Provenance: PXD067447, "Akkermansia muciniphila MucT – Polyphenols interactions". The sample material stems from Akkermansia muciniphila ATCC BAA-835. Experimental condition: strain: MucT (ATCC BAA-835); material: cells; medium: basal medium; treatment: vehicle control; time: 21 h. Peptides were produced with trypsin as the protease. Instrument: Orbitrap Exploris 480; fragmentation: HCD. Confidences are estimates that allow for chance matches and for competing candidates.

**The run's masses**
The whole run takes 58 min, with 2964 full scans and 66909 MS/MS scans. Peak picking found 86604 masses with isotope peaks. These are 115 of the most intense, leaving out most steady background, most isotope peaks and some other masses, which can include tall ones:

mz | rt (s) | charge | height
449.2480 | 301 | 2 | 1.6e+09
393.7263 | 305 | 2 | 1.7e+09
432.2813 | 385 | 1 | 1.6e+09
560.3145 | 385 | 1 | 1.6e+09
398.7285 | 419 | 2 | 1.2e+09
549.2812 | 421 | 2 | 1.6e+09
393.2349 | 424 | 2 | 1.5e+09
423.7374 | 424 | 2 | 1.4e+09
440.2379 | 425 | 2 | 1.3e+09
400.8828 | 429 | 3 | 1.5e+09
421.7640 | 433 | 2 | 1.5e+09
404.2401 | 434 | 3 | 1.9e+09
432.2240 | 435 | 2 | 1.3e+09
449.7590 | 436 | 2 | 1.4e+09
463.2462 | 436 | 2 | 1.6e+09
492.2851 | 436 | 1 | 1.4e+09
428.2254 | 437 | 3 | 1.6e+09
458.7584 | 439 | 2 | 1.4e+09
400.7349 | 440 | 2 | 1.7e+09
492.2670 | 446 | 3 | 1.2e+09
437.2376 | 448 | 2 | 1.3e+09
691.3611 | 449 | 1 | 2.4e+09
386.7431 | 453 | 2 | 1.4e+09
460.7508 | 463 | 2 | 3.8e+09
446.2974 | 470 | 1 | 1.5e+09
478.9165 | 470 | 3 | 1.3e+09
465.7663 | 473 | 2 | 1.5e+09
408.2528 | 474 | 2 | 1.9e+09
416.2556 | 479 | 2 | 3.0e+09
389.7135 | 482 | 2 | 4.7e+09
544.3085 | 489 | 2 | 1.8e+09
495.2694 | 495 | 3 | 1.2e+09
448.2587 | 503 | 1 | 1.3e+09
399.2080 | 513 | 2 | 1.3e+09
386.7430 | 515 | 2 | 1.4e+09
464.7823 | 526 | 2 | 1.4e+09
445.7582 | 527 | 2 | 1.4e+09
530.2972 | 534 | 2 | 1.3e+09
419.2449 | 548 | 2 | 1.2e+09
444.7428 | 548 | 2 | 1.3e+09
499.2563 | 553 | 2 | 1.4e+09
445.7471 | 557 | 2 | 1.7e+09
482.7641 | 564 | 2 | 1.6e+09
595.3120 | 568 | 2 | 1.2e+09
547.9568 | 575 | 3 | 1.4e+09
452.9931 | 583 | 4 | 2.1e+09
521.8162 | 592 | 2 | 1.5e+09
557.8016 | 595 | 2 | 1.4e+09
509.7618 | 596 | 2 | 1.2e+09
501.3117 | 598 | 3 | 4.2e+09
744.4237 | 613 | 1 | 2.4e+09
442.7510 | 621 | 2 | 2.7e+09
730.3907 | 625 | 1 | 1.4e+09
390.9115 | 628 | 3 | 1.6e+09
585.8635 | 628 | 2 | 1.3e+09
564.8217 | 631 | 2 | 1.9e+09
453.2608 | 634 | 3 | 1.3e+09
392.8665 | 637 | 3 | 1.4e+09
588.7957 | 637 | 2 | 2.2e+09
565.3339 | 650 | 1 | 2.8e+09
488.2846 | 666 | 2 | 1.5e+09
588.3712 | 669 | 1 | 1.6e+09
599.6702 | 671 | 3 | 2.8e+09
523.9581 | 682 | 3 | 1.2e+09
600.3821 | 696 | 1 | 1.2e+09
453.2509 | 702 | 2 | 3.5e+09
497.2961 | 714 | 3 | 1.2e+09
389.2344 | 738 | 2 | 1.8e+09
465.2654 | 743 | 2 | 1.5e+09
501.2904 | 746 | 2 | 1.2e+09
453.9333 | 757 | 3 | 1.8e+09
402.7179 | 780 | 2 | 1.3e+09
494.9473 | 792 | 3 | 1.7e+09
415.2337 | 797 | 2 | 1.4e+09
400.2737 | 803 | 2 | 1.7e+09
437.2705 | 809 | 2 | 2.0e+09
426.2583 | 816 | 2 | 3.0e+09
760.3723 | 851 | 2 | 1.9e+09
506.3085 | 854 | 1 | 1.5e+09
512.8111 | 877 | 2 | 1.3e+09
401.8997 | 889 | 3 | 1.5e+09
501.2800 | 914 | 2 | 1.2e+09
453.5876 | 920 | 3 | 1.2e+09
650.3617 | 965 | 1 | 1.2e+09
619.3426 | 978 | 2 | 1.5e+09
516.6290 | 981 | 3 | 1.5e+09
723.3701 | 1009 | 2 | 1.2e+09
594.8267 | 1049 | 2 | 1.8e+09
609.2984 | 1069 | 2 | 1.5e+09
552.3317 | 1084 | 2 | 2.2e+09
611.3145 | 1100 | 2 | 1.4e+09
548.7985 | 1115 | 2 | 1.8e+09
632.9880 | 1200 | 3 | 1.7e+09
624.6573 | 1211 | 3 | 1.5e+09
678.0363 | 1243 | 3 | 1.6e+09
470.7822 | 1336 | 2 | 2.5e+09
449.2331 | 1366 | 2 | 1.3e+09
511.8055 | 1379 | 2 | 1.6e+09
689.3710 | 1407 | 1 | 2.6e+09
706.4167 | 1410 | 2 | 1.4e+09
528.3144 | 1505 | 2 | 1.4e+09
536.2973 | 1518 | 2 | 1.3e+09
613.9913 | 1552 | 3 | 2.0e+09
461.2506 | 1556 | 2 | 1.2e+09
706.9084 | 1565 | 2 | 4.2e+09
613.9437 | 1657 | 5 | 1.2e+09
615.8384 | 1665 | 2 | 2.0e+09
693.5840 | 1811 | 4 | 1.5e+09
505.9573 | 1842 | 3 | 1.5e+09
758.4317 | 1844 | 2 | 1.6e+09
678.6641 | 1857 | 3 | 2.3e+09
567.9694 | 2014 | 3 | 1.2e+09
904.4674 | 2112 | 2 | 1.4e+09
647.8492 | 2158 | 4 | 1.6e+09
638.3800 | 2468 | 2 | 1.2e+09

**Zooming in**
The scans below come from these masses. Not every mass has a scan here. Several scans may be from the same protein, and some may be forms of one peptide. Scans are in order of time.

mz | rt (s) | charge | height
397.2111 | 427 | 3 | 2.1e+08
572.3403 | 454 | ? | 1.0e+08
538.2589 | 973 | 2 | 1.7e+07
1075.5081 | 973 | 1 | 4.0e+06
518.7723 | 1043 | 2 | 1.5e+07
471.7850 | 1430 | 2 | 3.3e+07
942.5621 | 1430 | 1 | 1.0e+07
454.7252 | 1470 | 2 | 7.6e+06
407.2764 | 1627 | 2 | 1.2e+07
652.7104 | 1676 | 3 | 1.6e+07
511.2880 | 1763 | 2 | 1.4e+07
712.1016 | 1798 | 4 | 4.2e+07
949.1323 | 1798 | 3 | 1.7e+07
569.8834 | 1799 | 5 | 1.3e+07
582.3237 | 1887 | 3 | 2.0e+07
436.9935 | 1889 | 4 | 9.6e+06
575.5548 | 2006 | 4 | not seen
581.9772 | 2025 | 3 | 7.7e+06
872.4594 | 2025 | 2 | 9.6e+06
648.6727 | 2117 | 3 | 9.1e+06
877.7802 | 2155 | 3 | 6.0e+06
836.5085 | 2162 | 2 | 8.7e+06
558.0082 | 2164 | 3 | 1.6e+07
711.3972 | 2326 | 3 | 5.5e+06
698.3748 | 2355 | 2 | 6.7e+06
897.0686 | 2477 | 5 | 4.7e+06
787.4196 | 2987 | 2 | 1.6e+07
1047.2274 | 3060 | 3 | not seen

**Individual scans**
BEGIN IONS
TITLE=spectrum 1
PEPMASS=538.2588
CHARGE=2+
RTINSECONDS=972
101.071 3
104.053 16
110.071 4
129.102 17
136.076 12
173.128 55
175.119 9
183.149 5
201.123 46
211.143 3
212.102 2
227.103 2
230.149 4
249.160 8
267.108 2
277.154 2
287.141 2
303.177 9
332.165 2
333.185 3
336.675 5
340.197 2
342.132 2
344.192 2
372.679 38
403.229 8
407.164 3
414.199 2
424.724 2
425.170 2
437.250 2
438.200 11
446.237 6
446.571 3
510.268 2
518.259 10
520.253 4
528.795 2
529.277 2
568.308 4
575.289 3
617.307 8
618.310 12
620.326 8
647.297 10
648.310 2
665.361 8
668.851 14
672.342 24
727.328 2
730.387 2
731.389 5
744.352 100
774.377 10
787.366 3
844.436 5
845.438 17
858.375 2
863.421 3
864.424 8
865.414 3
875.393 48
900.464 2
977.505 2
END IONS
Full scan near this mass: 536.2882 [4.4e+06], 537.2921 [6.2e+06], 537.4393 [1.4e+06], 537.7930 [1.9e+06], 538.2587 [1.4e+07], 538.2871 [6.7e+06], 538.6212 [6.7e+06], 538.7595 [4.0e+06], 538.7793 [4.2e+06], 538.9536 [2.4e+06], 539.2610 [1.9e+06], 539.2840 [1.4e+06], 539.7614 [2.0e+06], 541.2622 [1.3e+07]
Putative IDs:
1. TVMPEDVER [secure]
From: DNA polymerase III, delta subunit (Amuc_0811, B2UQA9)
Labelled peaks:
  175.119 y1
  403.229 y3
  518.259 y4
  647.297 y5
  744.352 y6
  372.679 y6 2+
  875.393 y7
  438.200 y7 2+
  201.123 b2
  332.165 b3
  727.328 y6-NH3
  173.128 a2
  227.103 int PE
  342.132 int PED
  104.053 immonium M

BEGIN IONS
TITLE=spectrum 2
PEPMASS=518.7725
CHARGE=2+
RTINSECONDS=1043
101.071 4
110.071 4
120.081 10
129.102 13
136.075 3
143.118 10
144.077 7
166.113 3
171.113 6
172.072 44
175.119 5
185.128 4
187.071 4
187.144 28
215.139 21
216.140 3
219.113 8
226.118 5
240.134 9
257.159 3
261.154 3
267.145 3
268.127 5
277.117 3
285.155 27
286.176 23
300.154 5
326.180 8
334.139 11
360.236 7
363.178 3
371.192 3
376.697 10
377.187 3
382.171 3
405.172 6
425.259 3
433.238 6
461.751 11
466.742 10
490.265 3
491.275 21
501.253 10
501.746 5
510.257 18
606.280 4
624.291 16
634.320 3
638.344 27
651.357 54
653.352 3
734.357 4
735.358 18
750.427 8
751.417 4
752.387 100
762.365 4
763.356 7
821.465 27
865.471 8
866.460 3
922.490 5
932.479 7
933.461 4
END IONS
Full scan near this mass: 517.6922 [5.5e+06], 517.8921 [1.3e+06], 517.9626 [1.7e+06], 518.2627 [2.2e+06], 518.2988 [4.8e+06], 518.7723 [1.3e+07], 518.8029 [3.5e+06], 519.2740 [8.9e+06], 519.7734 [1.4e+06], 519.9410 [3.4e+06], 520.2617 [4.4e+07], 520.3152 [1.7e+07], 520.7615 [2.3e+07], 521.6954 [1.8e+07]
Putative IDs:
1. NGINFMGRK [secure]
From: 3-dehydroquinate synthase (Amuc_0671, B2UPX3)
Labelled peaks:
  360.236 y3
  491.275 y4
  638.344 y5
  752.387 y6
  376.697 y6 2+
  865.471 y7
  433.238 y7 2+
  922.490 y8
  461.751 y8 2+
  172.072 b2
  285.155 b3
  129.102 y1-H2O
  735.358 y6-NH3
  267.145 b3-H2O
  268.127 b3-NH3
  382.171 b4-NH3
  144.077 a2
  257.159 a3
  510.257 prec-NH3 2+
  143.118 int GI-CO
  171.113 int GI
  120.081 immonium F

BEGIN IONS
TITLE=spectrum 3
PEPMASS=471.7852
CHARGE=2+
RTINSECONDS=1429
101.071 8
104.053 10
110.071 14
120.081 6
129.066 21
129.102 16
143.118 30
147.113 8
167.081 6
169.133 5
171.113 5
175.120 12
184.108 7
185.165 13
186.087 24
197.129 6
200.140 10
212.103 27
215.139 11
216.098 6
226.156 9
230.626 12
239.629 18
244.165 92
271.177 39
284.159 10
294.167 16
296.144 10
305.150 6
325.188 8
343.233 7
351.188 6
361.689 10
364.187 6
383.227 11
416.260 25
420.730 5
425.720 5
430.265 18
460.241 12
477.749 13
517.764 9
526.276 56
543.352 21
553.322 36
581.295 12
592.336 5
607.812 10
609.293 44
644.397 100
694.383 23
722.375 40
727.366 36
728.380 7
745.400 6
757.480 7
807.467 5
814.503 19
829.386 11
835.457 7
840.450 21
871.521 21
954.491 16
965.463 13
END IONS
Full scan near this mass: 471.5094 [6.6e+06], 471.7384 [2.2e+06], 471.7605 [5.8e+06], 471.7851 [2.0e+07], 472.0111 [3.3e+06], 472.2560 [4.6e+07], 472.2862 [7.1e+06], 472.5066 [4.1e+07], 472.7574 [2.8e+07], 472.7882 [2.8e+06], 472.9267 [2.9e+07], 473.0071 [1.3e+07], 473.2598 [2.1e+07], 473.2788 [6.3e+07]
Putative IDs:
1. AGGITLSVPK [secure]
From: Methyltransferase (Amuc_0475, B2UNU3)
Labelled peaks:
  147.113 y1
  244.165 y2
  343.233 y3
  430.265 y4
  543.352 y5
  644.397 y6
  757.480 y7
  814.503 y8
  871.521 y9
  129.066 b2
  186.087 b3
  129.102 y1-H2O
  226.156 y2-H2O
  101.071 a2
  284.159 int SVP

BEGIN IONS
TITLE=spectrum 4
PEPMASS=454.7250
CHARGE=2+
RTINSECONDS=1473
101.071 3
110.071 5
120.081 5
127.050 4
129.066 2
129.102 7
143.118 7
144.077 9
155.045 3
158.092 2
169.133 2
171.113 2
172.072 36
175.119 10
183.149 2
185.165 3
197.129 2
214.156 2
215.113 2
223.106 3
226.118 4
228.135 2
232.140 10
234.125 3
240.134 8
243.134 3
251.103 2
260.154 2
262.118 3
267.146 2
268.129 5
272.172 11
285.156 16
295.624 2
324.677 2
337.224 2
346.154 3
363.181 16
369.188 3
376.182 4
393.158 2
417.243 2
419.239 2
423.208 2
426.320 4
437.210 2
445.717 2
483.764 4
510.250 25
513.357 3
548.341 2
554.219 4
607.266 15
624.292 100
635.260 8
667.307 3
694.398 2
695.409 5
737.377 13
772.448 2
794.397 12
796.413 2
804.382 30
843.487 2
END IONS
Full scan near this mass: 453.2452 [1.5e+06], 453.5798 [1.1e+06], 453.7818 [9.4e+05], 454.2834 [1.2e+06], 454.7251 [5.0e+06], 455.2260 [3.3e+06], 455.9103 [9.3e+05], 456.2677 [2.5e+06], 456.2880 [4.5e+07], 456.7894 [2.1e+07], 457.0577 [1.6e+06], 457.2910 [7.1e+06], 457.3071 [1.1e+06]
Compared with scan 2, this peptide measures about 128.10 Da lighter. Recurring here: that scan's b2 and b3. Moved by the same mass: that scan's y3 to 232.140 (y2 here), y4 to 363.181 (y3 here), y5 to 510.250 (y4 here), y6 to 624.292 (y5 here), y7 to 737.377 (y6 here).
Putative IDs:
1. NGINFMGR [secure]
From: 3-dehydroquinate synthase (Amuc_0671, B2UPX3)
Labelled peaks:
  175.119 y1
  232.140 y2
  363.181 y3
  510.250 y4
  624.292 y5
  737.377 y6
  369.188 y6 2+
  794.397 y7
  172.072 b2
  285.156 b3
  158.092 y1-NH3
  215.113 y2-NH3
  346.154 y3-NH3
  607.266 y5-NH3
  155.045 b2-NH3
  267.146 b3-H2O
  268.129 b3-NH3
  144.077 a2
  445.717 prec-H2O 2+
  143.118 int GI-CO
  171.113 int GI
  228.135 int IN
  234.125 int NF-CO
  262.118 int NF
  393.158 int NFM
  120.081 immonium F

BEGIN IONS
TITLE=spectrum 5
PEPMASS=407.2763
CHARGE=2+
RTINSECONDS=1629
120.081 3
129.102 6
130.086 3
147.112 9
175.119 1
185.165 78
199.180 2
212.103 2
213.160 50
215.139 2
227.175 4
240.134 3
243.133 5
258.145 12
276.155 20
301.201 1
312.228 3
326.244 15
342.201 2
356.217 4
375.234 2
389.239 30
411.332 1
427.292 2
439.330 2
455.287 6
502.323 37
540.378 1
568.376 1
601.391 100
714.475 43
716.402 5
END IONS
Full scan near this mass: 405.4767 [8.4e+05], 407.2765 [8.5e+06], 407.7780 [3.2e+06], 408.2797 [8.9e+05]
Putative IDs:
1. VLVLLEK [secure]
From: 3-dehydroquinate synthase (Amuc_0671, B2UPX3)
Labelled peaks:
  147.112 y1
  276.155 y2
  389.239 y3
  502.323 y4
  601.391 y5
  301.201 y5 2+
  714.475 y6
  213.160 b2
  312.228 b3
  129.102 y1-H2O
  130.086 y1-NH3
  258.145 y2-H2O
  185.165 a2
  199.180 int LL-CO
  215.139 int LE-CO
  227.175 int LL
  243.133 int LE
  326.244 int LVL
  356.217 int LLE
  439.330 int LVLL
  455.287 int VLLE

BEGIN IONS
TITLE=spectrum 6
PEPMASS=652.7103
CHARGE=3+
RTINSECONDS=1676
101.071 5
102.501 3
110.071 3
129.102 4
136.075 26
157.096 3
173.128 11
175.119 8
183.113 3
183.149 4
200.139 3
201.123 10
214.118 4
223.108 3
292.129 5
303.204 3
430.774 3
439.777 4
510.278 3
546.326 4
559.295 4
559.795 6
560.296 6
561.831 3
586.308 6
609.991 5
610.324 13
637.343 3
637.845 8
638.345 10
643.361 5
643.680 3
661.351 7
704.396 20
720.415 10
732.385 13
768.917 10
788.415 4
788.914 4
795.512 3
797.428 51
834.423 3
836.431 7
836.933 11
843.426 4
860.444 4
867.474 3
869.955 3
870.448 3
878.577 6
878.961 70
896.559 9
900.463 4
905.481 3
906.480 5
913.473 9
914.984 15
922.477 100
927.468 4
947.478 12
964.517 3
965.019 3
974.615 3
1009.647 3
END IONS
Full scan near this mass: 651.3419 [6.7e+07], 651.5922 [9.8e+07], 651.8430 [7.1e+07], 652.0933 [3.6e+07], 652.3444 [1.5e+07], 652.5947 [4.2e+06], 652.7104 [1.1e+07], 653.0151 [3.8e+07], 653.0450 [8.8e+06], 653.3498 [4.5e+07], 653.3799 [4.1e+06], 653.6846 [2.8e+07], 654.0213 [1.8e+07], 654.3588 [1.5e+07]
Putative IDs:
1. LLRIPTTTLSQADSGVGVK [probable]
From: 3-dehydroquinate synthase (Amuc_0671, B2UPX3)
Labelled peaks:
  303.204 y3
  546.326 y6
  661.351 y7
  732.385 y8
  860.444 y9
  947.478 y10
  795.512 b7
  896.559 b8
  1009.647 b9
  129.102 y1-H2O
  843.426 y9-NH3
  439.777 b8-H2O 2+
  768.917 b15-H2O 2+
  101.071 immonium Q

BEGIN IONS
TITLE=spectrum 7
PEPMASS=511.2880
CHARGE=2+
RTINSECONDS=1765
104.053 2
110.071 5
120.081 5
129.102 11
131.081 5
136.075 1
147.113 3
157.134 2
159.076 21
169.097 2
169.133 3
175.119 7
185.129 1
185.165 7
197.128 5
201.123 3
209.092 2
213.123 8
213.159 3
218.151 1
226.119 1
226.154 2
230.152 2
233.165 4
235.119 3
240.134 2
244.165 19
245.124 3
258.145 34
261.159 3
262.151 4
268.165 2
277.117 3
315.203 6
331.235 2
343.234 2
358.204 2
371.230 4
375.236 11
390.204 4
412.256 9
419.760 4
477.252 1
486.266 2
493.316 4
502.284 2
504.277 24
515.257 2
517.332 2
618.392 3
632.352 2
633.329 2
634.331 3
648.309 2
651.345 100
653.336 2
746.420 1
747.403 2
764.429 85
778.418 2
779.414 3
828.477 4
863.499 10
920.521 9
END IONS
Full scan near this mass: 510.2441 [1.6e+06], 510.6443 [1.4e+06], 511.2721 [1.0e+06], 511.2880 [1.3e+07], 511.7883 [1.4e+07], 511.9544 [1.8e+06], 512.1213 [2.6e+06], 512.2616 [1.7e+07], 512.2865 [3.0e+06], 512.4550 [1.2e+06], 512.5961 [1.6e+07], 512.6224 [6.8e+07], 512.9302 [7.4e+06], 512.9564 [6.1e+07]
Putative IDs:
1. TGVIFEISR [secure]
From: DNA polymerase III, delta subunit (Amuc_0811, B2UQA9)
Labelled peaks:
  175.119 y1
  262.151 y2
  375.236 y3
  504.277 y4
  651.345 y5
  764.429 y6
  863.499 y7
  920.521 y8
  159.076 b2
  258.145 b3
  371.230 b4
  245.124 y2-NH3
  358.204 y3-NH3
  486.266 y4-H2O
  633.329 y5-H2O
  746.420 y6-H2O
  747.403 y6-NH3
  240.134 b3-H2O
  131.081 a2
  230.152 a3
  343.234 a4
  502.284 prec-H2O 2+
  185.165 int VI-CO
  201.123 int IS
  213.159 int VI
  233.165 int IF-CO
  261.159 int IF
  277.117 int FE
  390.204 int IFE
  120.081 immonium F

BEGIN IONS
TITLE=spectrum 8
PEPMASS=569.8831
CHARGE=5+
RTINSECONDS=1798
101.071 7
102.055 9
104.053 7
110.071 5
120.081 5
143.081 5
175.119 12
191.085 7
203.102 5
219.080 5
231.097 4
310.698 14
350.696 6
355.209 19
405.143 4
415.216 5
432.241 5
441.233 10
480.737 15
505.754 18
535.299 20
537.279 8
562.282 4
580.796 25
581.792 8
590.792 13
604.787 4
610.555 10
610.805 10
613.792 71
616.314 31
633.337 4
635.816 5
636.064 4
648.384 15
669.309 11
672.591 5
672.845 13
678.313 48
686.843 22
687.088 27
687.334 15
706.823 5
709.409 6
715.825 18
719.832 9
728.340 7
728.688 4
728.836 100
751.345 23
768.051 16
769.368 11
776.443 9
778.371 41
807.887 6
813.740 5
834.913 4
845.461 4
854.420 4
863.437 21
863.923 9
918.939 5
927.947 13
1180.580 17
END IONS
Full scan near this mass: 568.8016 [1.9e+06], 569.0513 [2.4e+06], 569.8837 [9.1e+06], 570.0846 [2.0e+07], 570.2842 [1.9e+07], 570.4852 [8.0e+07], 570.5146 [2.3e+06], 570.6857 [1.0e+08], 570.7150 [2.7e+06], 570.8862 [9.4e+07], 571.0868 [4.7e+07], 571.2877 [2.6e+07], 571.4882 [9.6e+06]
Putative IDs:
1. TGFTHGAFRPENDALASLMEQRPGSR [probable]
From: 3-dehydroquinate synthase (Amuc_0671, B2UPX3)
Labelled peaks:
  175.119 y1
  350.696 y6 2+
  415.216 y7 2+
  480.737 y8 2+
  537.279 y9 2+
  580.796 y10 2+
  616.314 y11 2+
  768.051 y21 3+
  813.740 y22 3+
  715.825 b13 2+
  751.345 b14 2+
  807.887 b15 2+
  706.823 b13-H2O 2+
  101.071 immonium Q
  102.055 immonium E
  104.053 immonium M
  110.071 immonium H
  120.081 immonium F
Probably mixed in: LVHNALQSMEGIVTESEEGDSRYKR/5 at m/z 570.49, with b5 535.299, b6 648.384, y5 709.409, b7 776.443, b11 1180.580

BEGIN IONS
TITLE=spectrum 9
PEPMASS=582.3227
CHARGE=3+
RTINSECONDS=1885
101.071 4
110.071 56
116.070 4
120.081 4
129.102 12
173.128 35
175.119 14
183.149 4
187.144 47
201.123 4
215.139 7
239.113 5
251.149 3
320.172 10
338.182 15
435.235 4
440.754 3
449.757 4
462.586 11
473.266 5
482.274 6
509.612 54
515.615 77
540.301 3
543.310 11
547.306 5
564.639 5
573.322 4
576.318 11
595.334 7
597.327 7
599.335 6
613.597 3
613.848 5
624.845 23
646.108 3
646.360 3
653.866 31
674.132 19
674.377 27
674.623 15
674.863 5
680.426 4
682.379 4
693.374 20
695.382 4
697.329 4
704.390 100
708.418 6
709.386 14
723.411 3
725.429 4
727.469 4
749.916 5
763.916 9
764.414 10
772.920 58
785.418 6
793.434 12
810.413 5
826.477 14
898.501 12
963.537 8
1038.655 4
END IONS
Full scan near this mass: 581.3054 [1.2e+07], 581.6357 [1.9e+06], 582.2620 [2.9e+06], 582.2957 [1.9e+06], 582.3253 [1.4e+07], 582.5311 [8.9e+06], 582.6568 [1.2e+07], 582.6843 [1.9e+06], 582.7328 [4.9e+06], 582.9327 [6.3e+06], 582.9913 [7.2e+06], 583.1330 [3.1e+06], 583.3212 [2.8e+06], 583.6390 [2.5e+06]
Putative IDs:
1. SLHTLNIRLDFPYR [secure]
From: 3-dehydroquinate synthase (Amuc_0671, B2UPX3)
Labelled peaks:
  175.119 y1
  435.235 y3
  697.329 y5
  810.413 y6
  540.301 y8 2+
  597.327 y9 2+
  653.866 y10 2+
  772.920 y12 2+
  515.615 y12 3+
  201.123 b2
  338.182 b3
  704.390 b12 2+
  763.916 y12-H2O 2+
  764.414 y12-NH3 2+
  320.172 b3-H2O
  573.322 b10-H2O 2+
  695.382 b12-H2O 2+
  173.128 a2
  576.318 prec-H2O 3+
  187.144 int TL-CO
  215.139 int TL
  239.113 int HT
  251.149 int LH
  110.071 immonium H
  120.081 immonium F

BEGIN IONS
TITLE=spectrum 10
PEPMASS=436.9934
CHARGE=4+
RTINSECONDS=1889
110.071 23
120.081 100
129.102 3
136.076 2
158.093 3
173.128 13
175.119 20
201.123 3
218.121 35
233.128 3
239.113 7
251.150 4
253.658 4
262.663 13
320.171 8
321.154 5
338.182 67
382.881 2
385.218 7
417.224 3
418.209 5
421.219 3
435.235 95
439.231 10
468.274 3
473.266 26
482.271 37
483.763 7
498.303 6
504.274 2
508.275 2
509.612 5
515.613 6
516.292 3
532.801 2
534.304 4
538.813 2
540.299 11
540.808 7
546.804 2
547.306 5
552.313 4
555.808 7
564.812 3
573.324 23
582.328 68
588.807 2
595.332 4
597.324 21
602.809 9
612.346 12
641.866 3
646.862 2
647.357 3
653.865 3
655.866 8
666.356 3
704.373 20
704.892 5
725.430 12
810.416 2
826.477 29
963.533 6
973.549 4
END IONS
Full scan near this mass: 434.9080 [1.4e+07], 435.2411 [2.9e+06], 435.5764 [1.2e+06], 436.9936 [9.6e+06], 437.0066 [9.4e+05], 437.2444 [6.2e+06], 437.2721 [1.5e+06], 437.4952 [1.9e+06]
The same neutral mass as scan 9, at another charge and at about the same time. Recurring here: scan 9's b3, y1, y3, y6, y8 2+, y9 2+, y10 2+ and y12 3+.
Putative IDs:
1. SLHTLNIRLDFPYR [secure]
From: 3-dehydroquinate synthase (Amuc_0671, B2UPX3)
Labelled peaks:
  175.119 y1
  435.235 y3
  218.121 y3 2+
  810.416 y6
  483.763 y7 2+
  540.299 y8 2+
  597.324 y9 2+
  653.865 y10 2+
  515.613 y12 3+
  201.123 b2
  338.182 b3
  439.231 b4
  552.313 b5
  666.356 b6
  468.274 b8 2+
  582.328 b10 2+
  655.866 b11 2+
  158.093 y1-NH3
  321.154 y2-NH3
  417.224 y3-H2O
  418.209 y3-NH3
  588.807 y9-NH3 2+
  320.171 b3-H2O
  421.219 b4-H2O
  534.304 b5-H2O
  573.324 b10-H2O 2+
  646.862 b11-H2O 2+
  647.357 b11-NH3 2+
  173.128 a2
  239.113 int HT
  251.150 int LH
  385.218 int RLD
  498.303 int IRLD
  110.071 immonium H
  120.081 immonium F
  136.076 immonium Y

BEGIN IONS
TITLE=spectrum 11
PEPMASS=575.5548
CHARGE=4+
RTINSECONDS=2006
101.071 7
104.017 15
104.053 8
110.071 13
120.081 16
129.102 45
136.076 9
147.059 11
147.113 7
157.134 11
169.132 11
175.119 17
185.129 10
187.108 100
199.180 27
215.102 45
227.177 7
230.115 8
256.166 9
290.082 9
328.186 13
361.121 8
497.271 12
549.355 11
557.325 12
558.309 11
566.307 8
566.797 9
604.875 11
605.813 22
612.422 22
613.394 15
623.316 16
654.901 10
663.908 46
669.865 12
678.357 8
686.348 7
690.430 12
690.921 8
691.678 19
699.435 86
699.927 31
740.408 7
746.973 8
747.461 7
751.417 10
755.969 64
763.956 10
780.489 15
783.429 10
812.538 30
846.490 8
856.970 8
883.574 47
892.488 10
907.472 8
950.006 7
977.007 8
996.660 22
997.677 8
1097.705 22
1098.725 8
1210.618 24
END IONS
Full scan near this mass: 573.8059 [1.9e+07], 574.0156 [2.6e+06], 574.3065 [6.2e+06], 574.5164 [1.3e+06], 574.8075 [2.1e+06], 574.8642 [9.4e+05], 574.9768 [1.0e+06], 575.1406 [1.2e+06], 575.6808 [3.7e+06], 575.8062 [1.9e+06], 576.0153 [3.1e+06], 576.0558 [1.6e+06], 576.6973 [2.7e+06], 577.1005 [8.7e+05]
Putative IDs:
1. LLC(+71.04)DAFNLKPTNFKEFTAR [probable]
From: DNA polymerase III, delta subunit (Amuc_0811, B2UQA9)
Labelled peaks:
  175.119 y1
  623.316 y5
  751.417 y6
  1210.618 y10
  605.813 y10 2+
  669.865 y11 2+
  783.429 y13 2+
  856.970 y14 2+
  892.488 y15 2+
  950.006 y16 2+
  691.678 y17 3+
  227.177 b2
  977.007 b16 2+
  199.180 a2
  120.081 immonium F

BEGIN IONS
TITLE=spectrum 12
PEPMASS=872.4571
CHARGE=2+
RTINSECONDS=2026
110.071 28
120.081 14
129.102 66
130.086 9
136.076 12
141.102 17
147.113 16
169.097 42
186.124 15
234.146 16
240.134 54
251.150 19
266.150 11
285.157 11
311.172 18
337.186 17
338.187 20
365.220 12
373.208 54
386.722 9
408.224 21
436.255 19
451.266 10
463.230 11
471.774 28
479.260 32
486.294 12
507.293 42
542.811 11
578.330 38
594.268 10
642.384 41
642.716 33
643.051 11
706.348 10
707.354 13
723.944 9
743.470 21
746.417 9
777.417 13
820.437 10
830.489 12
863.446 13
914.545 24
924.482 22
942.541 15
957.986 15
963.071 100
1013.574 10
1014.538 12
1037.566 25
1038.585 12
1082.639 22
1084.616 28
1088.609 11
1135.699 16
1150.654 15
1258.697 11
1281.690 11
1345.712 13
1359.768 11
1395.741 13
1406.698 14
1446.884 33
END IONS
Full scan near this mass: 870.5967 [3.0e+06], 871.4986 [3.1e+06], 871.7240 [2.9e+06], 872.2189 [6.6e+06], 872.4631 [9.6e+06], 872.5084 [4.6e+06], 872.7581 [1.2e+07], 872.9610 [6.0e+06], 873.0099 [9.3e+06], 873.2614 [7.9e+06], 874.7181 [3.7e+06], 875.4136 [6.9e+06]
Putative IDs:
1. YGKNMLLFYQLPEK [probable]
From: Methyltransferase (Amuc_0475, B2UNU3)
Labelled peaks:
  147.113 y1
  373.208 y3
  486.294 y4
  777.417 y6
  924.482 y7
  1037.566 y8
  1150.654 y9
  1281.690 y10
  1395.741 y11
  463.230 b4
  594.268 b5
  707.354 b6
  820.437 b7
  129.102 y1-H2O
  130.086 y1-NH3
  120.081 immonium F
  136.076 immonium Y
Probably mixed in: APAAPAVPPVAAAPAAPAAPPAAAAPTIPLRPAGLGGGIK/4 at m/z 872.50, with b2 169.097, b3 240.134, b4 311.172, b5 408.224, b6 479.260, b7 578.330, b11 942.541, b12 1013.574, b13 1084.616, y12 1135.699, y15 1446.884

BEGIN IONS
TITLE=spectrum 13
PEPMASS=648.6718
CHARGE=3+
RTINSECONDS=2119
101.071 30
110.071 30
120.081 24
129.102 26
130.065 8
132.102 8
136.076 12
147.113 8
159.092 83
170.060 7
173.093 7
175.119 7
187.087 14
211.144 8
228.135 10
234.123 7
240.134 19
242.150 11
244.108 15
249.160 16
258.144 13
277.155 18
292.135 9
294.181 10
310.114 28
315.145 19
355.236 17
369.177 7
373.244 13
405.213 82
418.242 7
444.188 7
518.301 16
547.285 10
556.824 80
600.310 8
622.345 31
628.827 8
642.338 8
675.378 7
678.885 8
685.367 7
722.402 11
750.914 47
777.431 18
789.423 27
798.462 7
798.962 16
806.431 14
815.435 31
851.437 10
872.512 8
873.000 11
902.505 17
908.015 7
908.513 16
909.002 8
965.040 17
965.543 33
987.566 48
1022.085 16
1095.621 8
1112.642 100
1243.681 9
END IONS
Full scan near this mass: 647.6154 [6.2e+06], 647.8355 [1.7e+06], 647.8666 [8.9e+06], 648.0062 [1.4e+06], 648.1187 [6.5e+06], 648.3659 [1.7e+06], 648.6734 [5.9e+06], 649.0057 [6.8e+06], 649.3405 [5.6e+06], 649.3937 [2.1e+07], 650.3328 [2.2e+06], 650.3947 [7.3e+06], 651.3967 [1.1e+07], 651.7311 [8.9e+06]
Putative IDs:
1. AGWEGSLMPLINKETAAR [secure]
From: DNA polymerase III, delta subunit (Amuc_0811, B2UQA9)
Labelled peaks:
  175.119 y1
  418.242 y4
  547.285 y5
  675.378 y6
  789.423 y7
  902.505 y8
  1112.642 y10
  556.824 y10 2+
  1243.681 y11
  622.345 y11 2+
  678.885 y12 2+
  722.402 y13 2+
  750.914 y14 2+
  815.435 y15 2+
  315.145 b3
  444.188 b4
  1095.621 y10-NH3
  806.431 y15-H2O 2+
  101.071 a2
  173.093 int TA
  211.144 int PL
  228.135 int IN
  240.134 int KE-H2O
  244.108 int GW
  258.144 int KE
  159.092 immonium W

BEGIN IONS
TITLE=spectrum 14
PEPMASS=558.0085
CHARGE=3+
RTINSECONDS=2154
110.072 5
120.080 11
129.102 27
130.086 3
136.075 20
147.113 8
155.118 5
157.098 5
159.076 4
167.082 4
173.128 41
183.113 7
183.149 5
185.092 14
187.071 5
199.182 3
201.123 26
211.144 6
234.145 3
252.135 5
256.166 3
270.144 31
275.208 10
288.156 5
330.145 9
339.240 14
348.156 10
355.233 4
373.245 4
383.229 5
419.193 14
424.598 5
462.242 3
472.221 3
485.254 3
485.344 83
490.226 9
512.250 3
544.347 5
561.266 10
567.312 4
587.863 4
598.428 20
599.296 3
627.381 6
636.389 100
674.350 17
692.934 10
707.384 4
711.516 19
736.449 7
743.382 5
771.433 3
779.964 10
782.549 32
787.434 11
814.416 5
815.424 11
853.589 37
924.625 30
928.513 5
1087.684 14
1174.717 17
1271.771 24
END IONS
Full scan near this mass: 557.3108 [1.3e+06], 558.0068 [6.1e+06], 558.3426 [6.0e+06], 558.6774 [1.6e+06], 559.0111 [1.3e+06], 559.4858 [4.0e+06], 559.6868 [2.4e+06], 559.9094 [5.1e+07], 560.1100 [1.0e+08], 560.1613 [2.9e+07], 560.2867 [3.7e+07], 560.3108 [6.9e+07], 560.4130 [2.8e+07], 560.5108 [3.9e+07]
Putative IDs:
1. ISSLPSYAAALIPLKK [secure]
From: DNA polymerase III, delta subunit (Amuc_0811, B2UQA9)
Labelled peaks:
  147.113 y1
  275.208 y2
  485.344 y4
  598.428 y5
  711.516 y6
  782.549 y7
  853.589 y8
  924.625 y9
  1087.684 y10
  544.347 y10 2+
  1174.717 y11
  587.863 y11 2+
  1271.771 y12
  636.389 y12 2+
  692.934 y13 2+
  736.449 y14 2+
  779.964 y15 2+
  201.123 b2
  288.156 b3
  129.102 y1-H2O
  130.086 y1-NH3
  627.381 y12-H2O 2+
  183.113 b2-H2O
  270.144 b3-H2O
  383.229 b4-H2O
  567.312 b6-H2O
  173.128 a2
  157.098 int PS-CO
  167.082 int PS-H2O
  183.149 int LP-CO
  185.092 int PS
  211.144 int LP
  256.166 int AAL
  330.145 int PSY-H2O
  339.240 int PLK
  348.156 int PSY
  419.193 int PSYA
  490.226 int PSYAA
  561.266 int PSYAAA
  136.075 immonium Y

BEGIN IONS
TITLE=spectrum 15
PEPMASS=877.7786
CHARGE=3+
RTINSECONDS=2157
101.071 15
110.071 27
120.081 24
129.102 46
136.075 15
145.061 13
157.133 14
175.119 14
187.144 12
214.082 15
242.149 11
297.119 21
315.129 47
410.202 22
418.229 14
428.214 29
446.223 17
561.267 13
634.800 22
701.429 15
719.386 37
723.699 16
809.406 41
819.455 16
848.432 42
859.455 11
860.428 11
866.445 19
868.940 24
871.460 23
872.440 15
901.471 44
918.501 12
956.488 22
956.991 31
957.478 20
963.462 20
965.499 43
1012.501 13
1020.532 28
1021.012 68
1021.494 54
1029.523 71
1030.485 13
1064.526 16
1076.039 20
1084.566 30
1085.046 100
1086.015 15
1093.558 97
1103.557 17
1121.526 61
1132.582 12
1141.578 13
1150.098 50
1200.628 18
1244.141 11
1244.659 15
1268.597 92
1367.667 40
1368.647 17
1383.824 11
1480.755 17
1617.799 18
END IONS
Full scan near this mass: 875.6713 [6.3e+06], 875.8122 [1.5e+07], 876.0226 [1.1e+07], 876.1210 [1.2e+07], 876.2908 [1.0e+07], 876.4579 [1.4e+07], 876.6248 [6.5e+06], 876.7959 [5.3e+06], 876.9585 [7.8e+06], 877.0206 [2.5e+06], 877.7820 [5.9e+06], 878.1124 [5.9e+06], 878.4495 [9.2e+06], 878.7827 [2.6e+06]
Putative IDs:
1. GSSTLQQQAIHLVFGTDEGMVREK [secure]
From: DNA polymerase III, delta subunit (Amuc_0811, B2UQA9)
Labelled peaks:
  719.386 y6
  848.432 y7
  963.462 y8
  1121.526 y10
  561.267 y10 2+
  1268.597 y11
  634.800 y11 2+
  1367.667 y12
  1480.755 y13
  1617.799 y14
  809.406 y14 2+
  901.471 y16 2+
  965.499 y17 2+
  1029.523 y18 2+
  1093.558 y19 2+
  1150.098 y20 2+
  1200.628 y21 2+
  1244.141 y22 2+
  145.061 b2
  446.223 b5
  956.991 b18 2+
  129.102 y1-H2O
  956.488 y17-H2O 2+
  1020.532 y18-H2O 2+
  1021.012 y18-NH3 2+
  1084.566 y19-H2O 2+
  1085.046 y19-NH3 2+
  1141.578 y20-NH3 2+
  214.082 b3-H2O
  315.129 b4-H2O
  428.214 b5-H2O
  418.229 a5
  242.149 int LQ
  101.071 immonium Q
  110.071 immonium H
  120.081 immonium F

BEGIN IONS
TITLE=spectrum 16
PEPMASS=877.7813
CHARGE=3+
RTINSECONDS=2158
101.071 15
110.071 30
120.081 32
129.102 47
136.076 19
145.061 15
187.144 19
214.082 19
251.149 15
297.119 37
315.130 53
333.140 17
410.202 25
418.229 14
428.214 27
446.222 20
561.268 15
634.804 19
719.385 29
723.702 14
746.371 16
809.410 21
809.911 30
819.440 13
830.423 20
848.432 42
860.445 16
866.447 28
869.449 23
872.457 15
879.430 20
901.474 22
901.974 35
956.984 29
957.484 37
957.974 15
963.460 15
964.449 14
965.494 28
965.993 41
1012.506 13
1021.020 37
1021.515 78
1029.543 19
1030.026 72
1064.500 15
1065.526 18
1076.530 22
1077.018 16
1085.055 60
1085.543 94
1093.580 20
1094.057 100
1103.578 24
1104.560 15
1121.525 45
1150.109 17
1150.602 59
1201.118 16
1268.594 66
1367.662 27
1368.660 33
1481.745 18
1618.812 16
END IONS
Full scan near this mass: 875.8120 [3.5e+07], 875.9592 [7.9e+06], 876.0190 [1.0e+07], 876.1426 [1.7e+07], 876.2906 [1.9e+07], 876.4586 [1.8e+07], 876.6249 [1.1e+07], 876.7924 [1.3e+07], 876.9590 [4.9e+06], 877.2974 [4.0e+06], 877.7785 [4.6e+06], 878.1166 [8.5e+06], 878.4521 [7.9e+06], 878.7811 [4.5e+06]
The same precursor as scan 15 and at about the same time. Shared peaks include scan 15's y11, y11 2+, y12, y14 2+, y16 2+, y17 2+, y18 2+ and y20 2+.
Putative IDs:
1. GSSTLQQQAIHLVFGTDEGMVREK [secure]
From: DNA polymerase III, delta subunit (Amuc_0811, B2UQA9)
Labelled peaks:
  719.385 y6
  848.432 y7
  963.460 y8
  1064.500 y9
  1121.525 y10
  561.268 y10 2+
  1268.594 y11
  634.804 y11 2+
  1367.662 y12
  809.410 y14 2+
  901.474 y16 2+
  965.494 y17 2+
  1029.543 y18 2+
  1150.109 y20 2+
  145.061 b2
  333.140 b4
  446.222 b5
  956.984 b18 2+
  129.102 y1-H2O
  830.423 y7-H2O
  1021.020 y18-NH3 2+
  1085.055 y19-NH3 2+
  214.082 b3-H2O
  315.130 b4-H2O
  428.214 b5-H2O
  418.229 a5
  101.071 immonium Q
  110.071 immonium H
  120.081 immonium F
  809.911 y14 2+ isotope
  901.974 y16 2+ isotope
  957.484 b18 2+ isotope
  965.993 y17 2+ isotope
  1021.515 y18-NH3 2+ isotope
  1368.660 y12 isotope

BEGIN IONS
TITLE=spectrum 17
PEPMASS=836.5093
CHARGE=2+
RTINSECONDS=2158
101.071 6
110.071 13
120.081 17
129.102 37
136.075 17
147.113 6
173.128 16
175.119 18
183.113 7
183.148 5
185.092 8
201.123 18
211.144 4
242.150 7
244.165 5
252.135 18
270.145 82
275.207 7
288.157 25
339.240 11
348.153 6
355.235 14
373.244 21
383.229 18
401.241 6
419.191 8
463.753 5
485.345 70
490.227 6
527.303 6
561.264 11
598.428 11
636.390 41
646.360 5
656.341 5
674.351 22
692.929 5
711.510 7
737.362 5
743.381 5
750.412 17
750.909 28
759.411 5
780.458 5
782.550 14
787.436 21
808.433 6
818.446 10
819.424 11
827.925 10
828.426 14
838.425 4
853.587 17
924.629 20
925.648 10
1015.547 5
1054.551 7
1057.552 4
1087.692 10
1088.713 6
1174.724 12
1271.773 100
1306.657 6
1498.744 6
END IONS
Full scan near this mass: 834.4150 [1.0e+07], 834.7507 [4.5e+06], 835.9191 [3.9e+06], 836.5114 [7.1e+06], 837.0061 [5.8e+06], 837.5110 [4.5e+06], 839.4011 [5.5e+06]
Same neutral mass as scan 14, in a different charge state and at about the same time. Shared peaks include that scan's y7, y8, y9, y10, y11, y12, y12 2+ and y13 2+.
Putative IDs:
1. ISSLPSYAAALIPLKK [secure]
From: DNA polymerase III, delta subunit (Amuc_0811, B2UQA9)
Labelled peaks:
  147.113 y1
  275.207 y2
  485.345 y4
  598.428 y5
  711.510 y6
  782.550 y7
  853.587 y8
  924.629 y9
  1087.692 y10
  1174.724 y11
  1271.773 y12
  636.390 y12 2+
  692.929 y13 2+
  201.123 b2
  288.157 b3
  401.241 b4
  819.424 b8
  129.102 y1-H2O
  183.113 b2-H2O
  270.145 b3-H2O
  383.229 b4-H2O
  173.128 a2
  373.244 a4
  183.148 int LP-CO
  185.092 int PS
  211.144 int LP
  339.240 int PLK
  348.153 int PSY
  419.191 int PSYA
  490.227 int PSYAA
  561.264 int PSYAAA
  136.075 immonium Y

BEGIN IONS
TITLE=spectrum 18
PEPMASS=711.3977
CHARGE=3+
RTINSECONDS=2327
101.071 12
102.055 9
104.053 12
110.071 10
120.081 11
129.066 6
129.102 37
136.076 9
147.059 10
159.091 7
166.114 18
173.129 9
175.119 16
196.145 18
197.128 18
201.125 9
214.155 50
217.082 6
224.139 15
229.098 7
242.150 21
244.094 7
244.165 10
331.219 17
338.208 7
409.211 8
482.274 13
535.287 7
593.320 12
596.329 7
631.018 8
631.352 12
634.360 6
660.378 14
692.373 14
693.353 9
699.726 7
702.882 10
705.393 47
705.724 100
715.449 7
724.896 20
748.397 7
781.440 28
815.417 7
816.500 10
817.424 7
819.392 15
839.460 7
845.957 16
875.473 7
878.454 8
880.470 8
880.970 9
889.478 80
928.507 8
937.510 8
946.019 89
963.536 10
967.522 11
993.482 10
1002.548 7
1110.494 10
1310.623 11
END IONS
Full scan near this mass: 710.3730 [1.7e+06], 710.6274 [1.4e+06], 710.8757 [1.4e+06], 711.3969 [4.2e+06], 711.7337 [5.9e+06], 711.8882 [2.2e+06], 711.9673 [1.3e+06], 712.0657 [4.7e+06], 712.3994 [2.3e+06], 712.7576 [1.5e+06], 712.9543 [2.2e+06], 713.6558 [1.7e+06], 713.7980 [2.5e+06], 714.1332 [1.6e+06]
Putative IDs:
1. QIISEIEKLDLYLGADRR [secure]
From: DNA polymerase III, delta subunit (Amuc_0811, B2UQA9)
Labelled peaks:
  175.119 y1
  331.219 y2
  166.114 y2 2+
  963.536 y8
  482.274 y8 2+
  596.329 y10 2+
  660.378 y11 2+
  724.896 y12 2+
  781.440 y13 2+
  845.957 y14 2+
  889.478 y15 2+
  593.320 y15 3+
  946.019 y16 2+
  631.018 y16 3+
  242.150 b2
  880.470 y15-H2O 2+
  880.970 y15-NH3 2+
  937.510 y16-NH3 2+
  224.139 b2-H2O
  338.208 b3-NH3
  101.071 a1
  214.155 a2
  705.393 prec-H2O 3+
  705.724 prec-NH3 3+
  129.066 int GA
  173.129 int IS-CO
  201.125 int IS
  217.082 int SE
  244.094 int GAD
  102.055 immonium E
  136.076 immonium Y
  631.352 y16 3+ isotope

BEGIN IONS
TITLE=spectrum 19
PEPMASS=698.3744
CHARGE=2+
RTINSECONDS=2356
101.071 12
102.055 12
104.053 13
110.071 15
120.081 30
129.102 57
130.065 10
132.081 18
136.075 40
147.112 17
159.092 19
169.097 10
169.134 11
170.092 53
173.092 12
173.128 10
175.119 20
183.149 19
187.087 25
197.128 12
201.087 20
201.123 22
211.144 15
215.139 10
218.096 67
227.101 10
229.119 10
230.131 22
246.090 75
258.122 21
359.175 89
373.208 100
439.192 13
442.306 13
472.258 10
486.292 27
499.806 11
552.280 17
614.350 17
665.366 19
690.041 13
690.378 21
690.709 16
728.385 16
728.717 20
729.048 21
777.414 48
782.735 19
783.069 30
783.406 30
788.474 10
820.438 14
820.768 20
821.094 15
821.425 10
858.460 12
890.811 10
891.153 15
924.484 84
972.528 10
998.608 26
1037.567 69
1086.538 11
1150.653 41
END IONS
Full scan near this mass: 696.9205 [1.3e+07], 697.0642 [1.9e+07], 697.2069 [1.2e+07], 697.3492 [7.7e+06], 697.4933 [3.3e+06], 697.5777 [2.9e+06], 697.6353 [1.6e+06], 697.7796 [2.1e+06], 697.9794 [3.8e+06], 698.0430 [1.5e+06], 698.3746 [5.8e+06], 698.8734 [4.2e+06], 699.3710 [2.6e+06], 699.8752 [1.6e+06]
Compared with scan 12, this peptide measures about 348.17 Da lighter. Shared peaks include scan 12's y1, y3, y4, y6, y7, y8 and y9.
Putative IDs:
1. NMLLFYQLPEK [secure]
From: Methyltransferase (Amuc_0475, B2UNU3)
Labelled peaks:
  147.112 y1
  373.208 y3
  486.292 y4
  614.350 y5
  777.414 y6
  924.484 y7
  1037.567 y8
  1150.653 y9
  246.090 b2
  359.175 b3
  472.258 b4
  129.102 y1-H2O
  218.096 a2
  183.149 int LP-CO
  211.144 int LP
  227.101 int PE
  552.280 int LFYQ
  101.071 immonium Q
  102.055 immonium E
  104.053 immonium M
  120.081 immonium F
  136.075 immonium Y

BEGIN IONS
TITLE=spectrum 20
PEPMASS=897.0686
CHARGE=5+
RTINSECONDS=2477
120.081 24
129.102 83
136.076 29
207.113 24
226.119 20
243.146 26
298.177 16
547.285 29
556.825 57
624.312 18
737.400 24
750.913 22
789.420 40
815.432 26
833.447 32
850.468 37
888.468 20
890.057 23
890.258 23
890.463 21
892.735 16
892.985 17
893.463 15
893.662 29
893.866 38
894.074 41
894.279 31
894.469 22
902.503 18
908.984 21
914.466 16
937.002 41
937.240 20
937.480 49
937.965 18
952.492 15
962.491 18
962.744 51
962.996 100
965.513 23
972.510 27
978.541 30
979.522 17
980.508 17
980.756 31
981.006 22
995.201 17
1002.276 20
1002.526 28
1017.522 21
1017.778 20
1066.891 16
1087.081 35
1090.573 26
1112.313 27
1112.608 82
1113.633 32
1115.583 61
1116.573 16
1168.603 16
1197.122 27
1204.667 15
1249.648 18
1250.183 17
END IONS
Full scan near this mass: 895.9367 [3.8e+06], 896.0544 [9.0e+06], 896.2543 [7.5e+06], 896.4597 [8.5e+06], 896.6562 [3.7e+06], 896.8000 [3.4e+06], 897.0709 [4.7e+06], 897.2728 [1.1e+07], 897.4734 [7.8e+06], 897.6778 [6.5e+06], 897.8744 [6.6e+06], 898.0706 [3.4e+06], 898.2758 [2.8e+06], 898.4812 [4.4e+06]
Relative to scan 13, the neutral mass is about 2537.31 Da heavier. Recurring here: scan 13's y5, y7, y8, y10 2+, y14 2+ and y15 2+.
Putative IDs:
1. SFNKFLLQYAASEELNKPDITKAGWEGSLMPLINKETAAR [probable]
From: DNA polymerase III, delta subunit (Amuc_0811, B2UQA9)
Labelled peaks:
  547.285 y5
  789.420 y7
  902.503 y8
  556.825 y10 2+
  750.913 y14 2+
  815.432 y15 2+
  937.002 y17 2+
  972.510 y18 2+
  1087.081 y20 2+
  1249.648 y23 2+
  833.447 y23 3+
  1066.891 y29 3+
  1090.573 y30 3+
  1168.603 y32 3+
  624.312 b5
  737.400 b6
  850.468 b7
  978.541 b8
  1197.122 b21-NH3 2+
  207.113 a2
  893.463 prec-H2O 5+
  893.662 prec-NH3 5+
  120.081 immonium F
  136.076 immonium Y
  893.866 prec-NH3 5+ isotope
  894.074 prec-NH3 5+ 2nd isotope
  894.279 prec-NH3 5+ 3rd isotope

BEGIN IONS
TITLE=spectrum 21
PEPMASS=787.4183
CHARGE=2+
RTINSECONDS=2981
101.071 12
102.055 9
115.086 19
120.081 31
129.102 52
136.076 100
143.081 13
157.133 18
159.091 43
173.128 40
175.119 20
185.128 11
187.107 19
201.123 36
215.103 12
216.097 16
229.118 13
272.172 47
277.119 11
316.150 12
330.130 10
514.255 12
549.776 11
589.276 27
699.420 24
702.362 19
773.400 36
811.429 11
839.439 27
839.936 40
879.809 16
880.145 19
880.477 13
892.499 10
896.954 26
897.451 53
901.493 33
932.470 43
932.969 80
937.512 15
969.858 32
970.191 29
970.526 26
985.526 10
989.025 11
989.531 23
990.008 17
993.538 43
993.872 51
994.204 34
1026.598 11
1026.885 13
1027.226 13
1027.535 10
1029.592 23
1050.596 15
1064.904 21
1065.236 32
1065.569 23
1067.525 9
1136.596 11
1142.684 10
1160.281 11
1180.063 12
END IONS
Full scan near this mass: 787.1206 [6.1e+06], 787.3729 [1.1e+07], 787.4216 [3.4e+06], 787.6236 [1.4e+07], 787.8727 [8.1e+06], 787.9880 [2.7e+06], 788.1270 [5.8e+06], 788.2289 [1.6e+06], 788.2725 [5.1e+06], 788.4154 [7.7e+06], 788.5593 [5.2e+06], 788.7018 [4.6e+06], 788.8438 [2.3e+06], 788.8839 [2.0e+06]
Putative IDs: no confident match
Part of the spectrum fits: EGWNTSIDCYLADGGYEELKKALGMEPR/4 at m/z 787.12, with y1 175.119, y2 272.172, y5 589.276, y6 702.362, y7 773.400, y8 901.493, y9 1029.592

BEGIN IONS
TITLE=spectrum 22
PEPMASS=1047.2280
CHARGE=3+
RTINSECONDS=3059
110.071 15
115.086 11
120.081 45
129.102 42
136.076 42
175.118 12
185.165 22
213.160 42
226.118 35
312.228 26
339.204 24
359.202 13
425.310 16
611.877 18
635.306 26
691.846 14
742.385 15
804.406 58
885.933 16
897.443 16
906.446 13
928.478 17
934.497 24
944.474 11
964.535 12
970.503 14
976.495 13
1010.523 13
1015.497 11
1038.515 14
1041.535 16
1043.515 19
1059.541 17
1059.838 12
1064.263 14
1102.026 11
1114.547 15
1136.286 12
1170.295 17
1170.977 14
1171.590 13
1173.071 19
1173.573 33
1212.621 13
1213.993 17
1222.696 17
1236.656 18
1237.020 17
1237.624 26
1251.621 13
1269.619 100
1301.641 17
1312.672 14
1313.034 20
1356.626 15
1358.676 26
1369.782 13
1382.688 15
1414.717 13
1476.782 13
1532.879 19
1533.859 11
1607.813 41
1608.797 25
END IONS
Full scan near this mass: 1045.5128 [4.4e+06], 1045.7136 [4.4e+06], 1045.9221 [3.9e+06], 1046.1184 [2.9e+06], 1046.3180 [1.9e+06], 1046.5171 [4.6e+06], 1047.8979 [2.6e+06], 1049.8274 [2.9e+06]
Putative IDs:
1. VLVLLEKGLEQFYPQLPSDIDRYFEK [probable]
From: 3-dehydroquinate synthase (Amuc_0671, B2UPX3)
Labelled peaks:
  742.385 y5
  970.503 y7
  1269.619 y10
  635.306 y10 2+
  1382.688 y11
  691.846 y11 2+
  1607.813 y13
  804.406 y13 2+
  885.933 y14 2+
  1173.071 y19 2+
  1301.641 y21 2+
  1414.717 y23 2+
  213.160 b2
  312.228 b3
  425.310 b4
  611.877 b11 2+
  1369.782 b12
  1532.879 b13
  129.102 y1-H2O
  185.165 a2
  1041.535 prec-NH3 3+
  226.118 int PQ
  339.204 int PQL
  120.081 immonium F
  136.076 immonium Y
  1173.573 y19 2+ isotope

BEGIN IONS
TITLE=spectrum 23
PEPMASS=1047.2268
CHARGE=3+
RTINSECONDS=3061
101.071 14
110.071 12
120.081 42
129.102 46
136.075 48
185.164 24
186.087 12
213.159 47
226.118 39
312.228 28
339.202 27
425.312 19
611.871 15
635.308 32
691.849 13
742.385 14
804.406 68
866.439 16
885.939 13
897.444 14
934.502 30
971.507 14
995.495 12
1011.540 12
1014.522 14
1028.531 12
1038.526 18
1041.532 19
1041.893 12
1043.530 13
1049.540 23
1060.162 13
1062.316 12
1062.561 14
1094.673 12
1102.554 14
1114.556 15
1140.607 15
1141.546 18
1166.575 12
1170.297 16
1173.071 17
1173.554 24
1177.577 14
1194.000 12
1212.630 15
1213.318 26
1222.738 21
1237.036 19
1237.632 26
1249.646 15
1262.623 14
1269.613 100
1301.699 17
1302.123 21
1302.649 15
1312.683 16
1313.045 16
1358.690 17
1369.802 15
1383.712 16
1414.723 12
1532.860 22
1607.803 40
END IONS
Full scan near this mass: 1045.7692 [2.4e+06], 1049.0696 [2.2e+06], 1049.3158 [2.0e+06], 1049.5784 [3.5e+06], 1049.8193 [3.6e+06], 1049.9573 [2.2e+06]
Same precursor as scan 22 and at about the same time. The peaks in common include that scan's y10, y10 2+, y11 2+, y13, y13 2+, y14 2+, y19 2+ and y23 2+.
Putative IDs:
1. VLVLLEKGLEQFYPQLPSDIDRYFEK [probable]
From: 3-dehydroquinate synthase (Amuc_0671, B2UPX3)
Labelled peaks:
  742.385 y5
  1269.613 y10
  635.308 y10 2+
  691.849 y11 2+
  1607.803 y13
  804.406 y13 2+
  885.939 y14 2+
  1173.071 y19 2+
  1414.723 y23 2+
  213.159 b2
  312.228 b3
  425.312 b4
  1094.673 b10
  1222.738 b11
  611.871 b11 2+
  1369.802 b12
  1532.860 b13
  129.102 y1-H2O
  185.164 a2
  226.118 int PQ
  339.202 int PQL
  101.071 immonium Q
  120.081 immonium F
  136.075 immonium Y

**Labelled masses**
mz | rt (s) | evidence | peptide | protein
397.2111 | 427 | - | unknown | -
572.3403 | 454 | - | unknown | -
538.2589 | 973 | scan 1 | TVMPEDVER | DNA polymerase III, delta subunit (B2UQA9)
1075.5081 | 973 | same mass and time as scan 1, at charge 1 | TVMPEDVER | DNA polymerase III, delta subunit (B2UQA9)
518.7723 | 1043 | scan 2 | NGINFMGRK | 3-dehydroquinate synthase (B2UPX3)
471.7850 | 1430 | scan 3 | AGGITLSVPK | Methyltransferase (B2UNU3)
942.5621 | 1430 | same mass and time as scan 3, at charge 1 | AGGITLSVPK | Methyltransferase (B2UNU3)
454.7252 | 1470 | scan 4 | NGINFMGR | 3-dehydroquinate synthase (B2UPX3)
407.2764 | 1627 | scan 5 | VLVLLEK | 3-dehydroquinate synthase (B2UPX3)
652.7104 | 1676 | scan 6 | LLRIPTTTLSQADSGVGVK | 3-dehydroquinate synthase (B2UPX3)
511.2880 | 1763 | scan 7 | TGVIFEISR | DNA polymerase III, delta subunit (B2UQA9)
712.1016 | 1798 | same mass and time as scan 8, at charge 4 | TGFTHGAFRPENDALASLMEQRPGSR | 3-dehydroquinate synthase (B2UPX3)
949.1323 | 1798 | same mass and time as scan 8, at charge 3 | TGFTHGAFRPENDALASLMEQRPGSR | 3-dehydroquinate synthase (B2UPX3)
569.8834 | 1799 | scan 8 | TGFTHGAFRPENDALASLMEQRPGSR | 3-dehydroquinate synthase (B2UPX3)
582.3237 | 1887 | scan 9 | SLHTLNIRLDFPYR | 3-dehydroquinate synthase (B2UPX3)
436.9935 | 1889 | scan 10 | SLHTLNIRLDFPYR | 3-dehydroquinate synthase (B2UPX3)
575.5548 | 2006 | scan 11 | LLC(+71.04)DAFNLKPTNFKEFTAR | DNA polymerase III, delta subunit (B2UQA9)
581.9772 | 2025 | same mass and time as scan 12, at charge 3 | YGKNMLLFYQLPEK | Methyltransferase (B2UNU3)
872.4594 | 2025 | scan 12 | YGKNMLLFYQLPEK | Methyltransferase (B2UNU3)
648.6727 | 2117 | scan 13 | AGWEGSLMPLINKETAAR | DNA polymerase III, delta subunit (B2UQA9)
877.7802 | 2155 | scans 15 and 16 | GSSTLQQQAIHLVFGTDEGMVREK | DNA polymerase III, delta subunit (B2UQA9)
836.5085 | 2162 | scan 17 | ISSLPSYAAALIPLKK | DNA polymerase III, delta subunit (B2UQA9)
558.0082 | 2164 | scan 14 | ISSLPSYAAALIPLKK | DNA polymerase III, delta subunit (B2UQA9)
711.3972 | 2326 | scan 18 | QIISEIEKLDLYLGADRR | DNA polymerase III, delta subunit (B2UQA9)
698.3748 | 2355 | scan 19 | NMLLFYQLPEK | Methyltransferase (B2UNU3)
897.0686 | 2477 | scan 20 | SFNKFLLQYAASEELNKPDITKAGWEGSLMPLINKETAAR | DNA polymerase III, delta subunit (B2UQA9)
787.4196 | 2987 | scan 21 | unknown | -
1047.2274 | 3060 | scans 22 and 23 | VLVLLEKGLEQFYPQLPSDIDRYFEK | 3-dehydroquinate synthase (B2UPX3)

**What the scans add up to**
- Scans 1, 7, 11, 13, 14, 15, 16, 17, 18 and 20: 8 peptides of DNA polymerase III, delta subunit (Amuc_0811, B2UQA9). These scans cover residues 21-44, 149-188, 210-236, 243-251 and 295-329 of its 387 residues.
- Scans 2, 4, 5, 6, 8, 9, 10, 22 and 23: 7 peptides of 3-dehydroquinate synthase (Amuc_0671, B2UPX3). These scans cover residues 2-67 and 136-163 of its 387 residues.
- Scans 3, 12 and 19: 3 peptides of Methyltransferase (Amuc_0475, B2UNU3). These scans cover residues 8-17 and 178-191 of its 191 residues.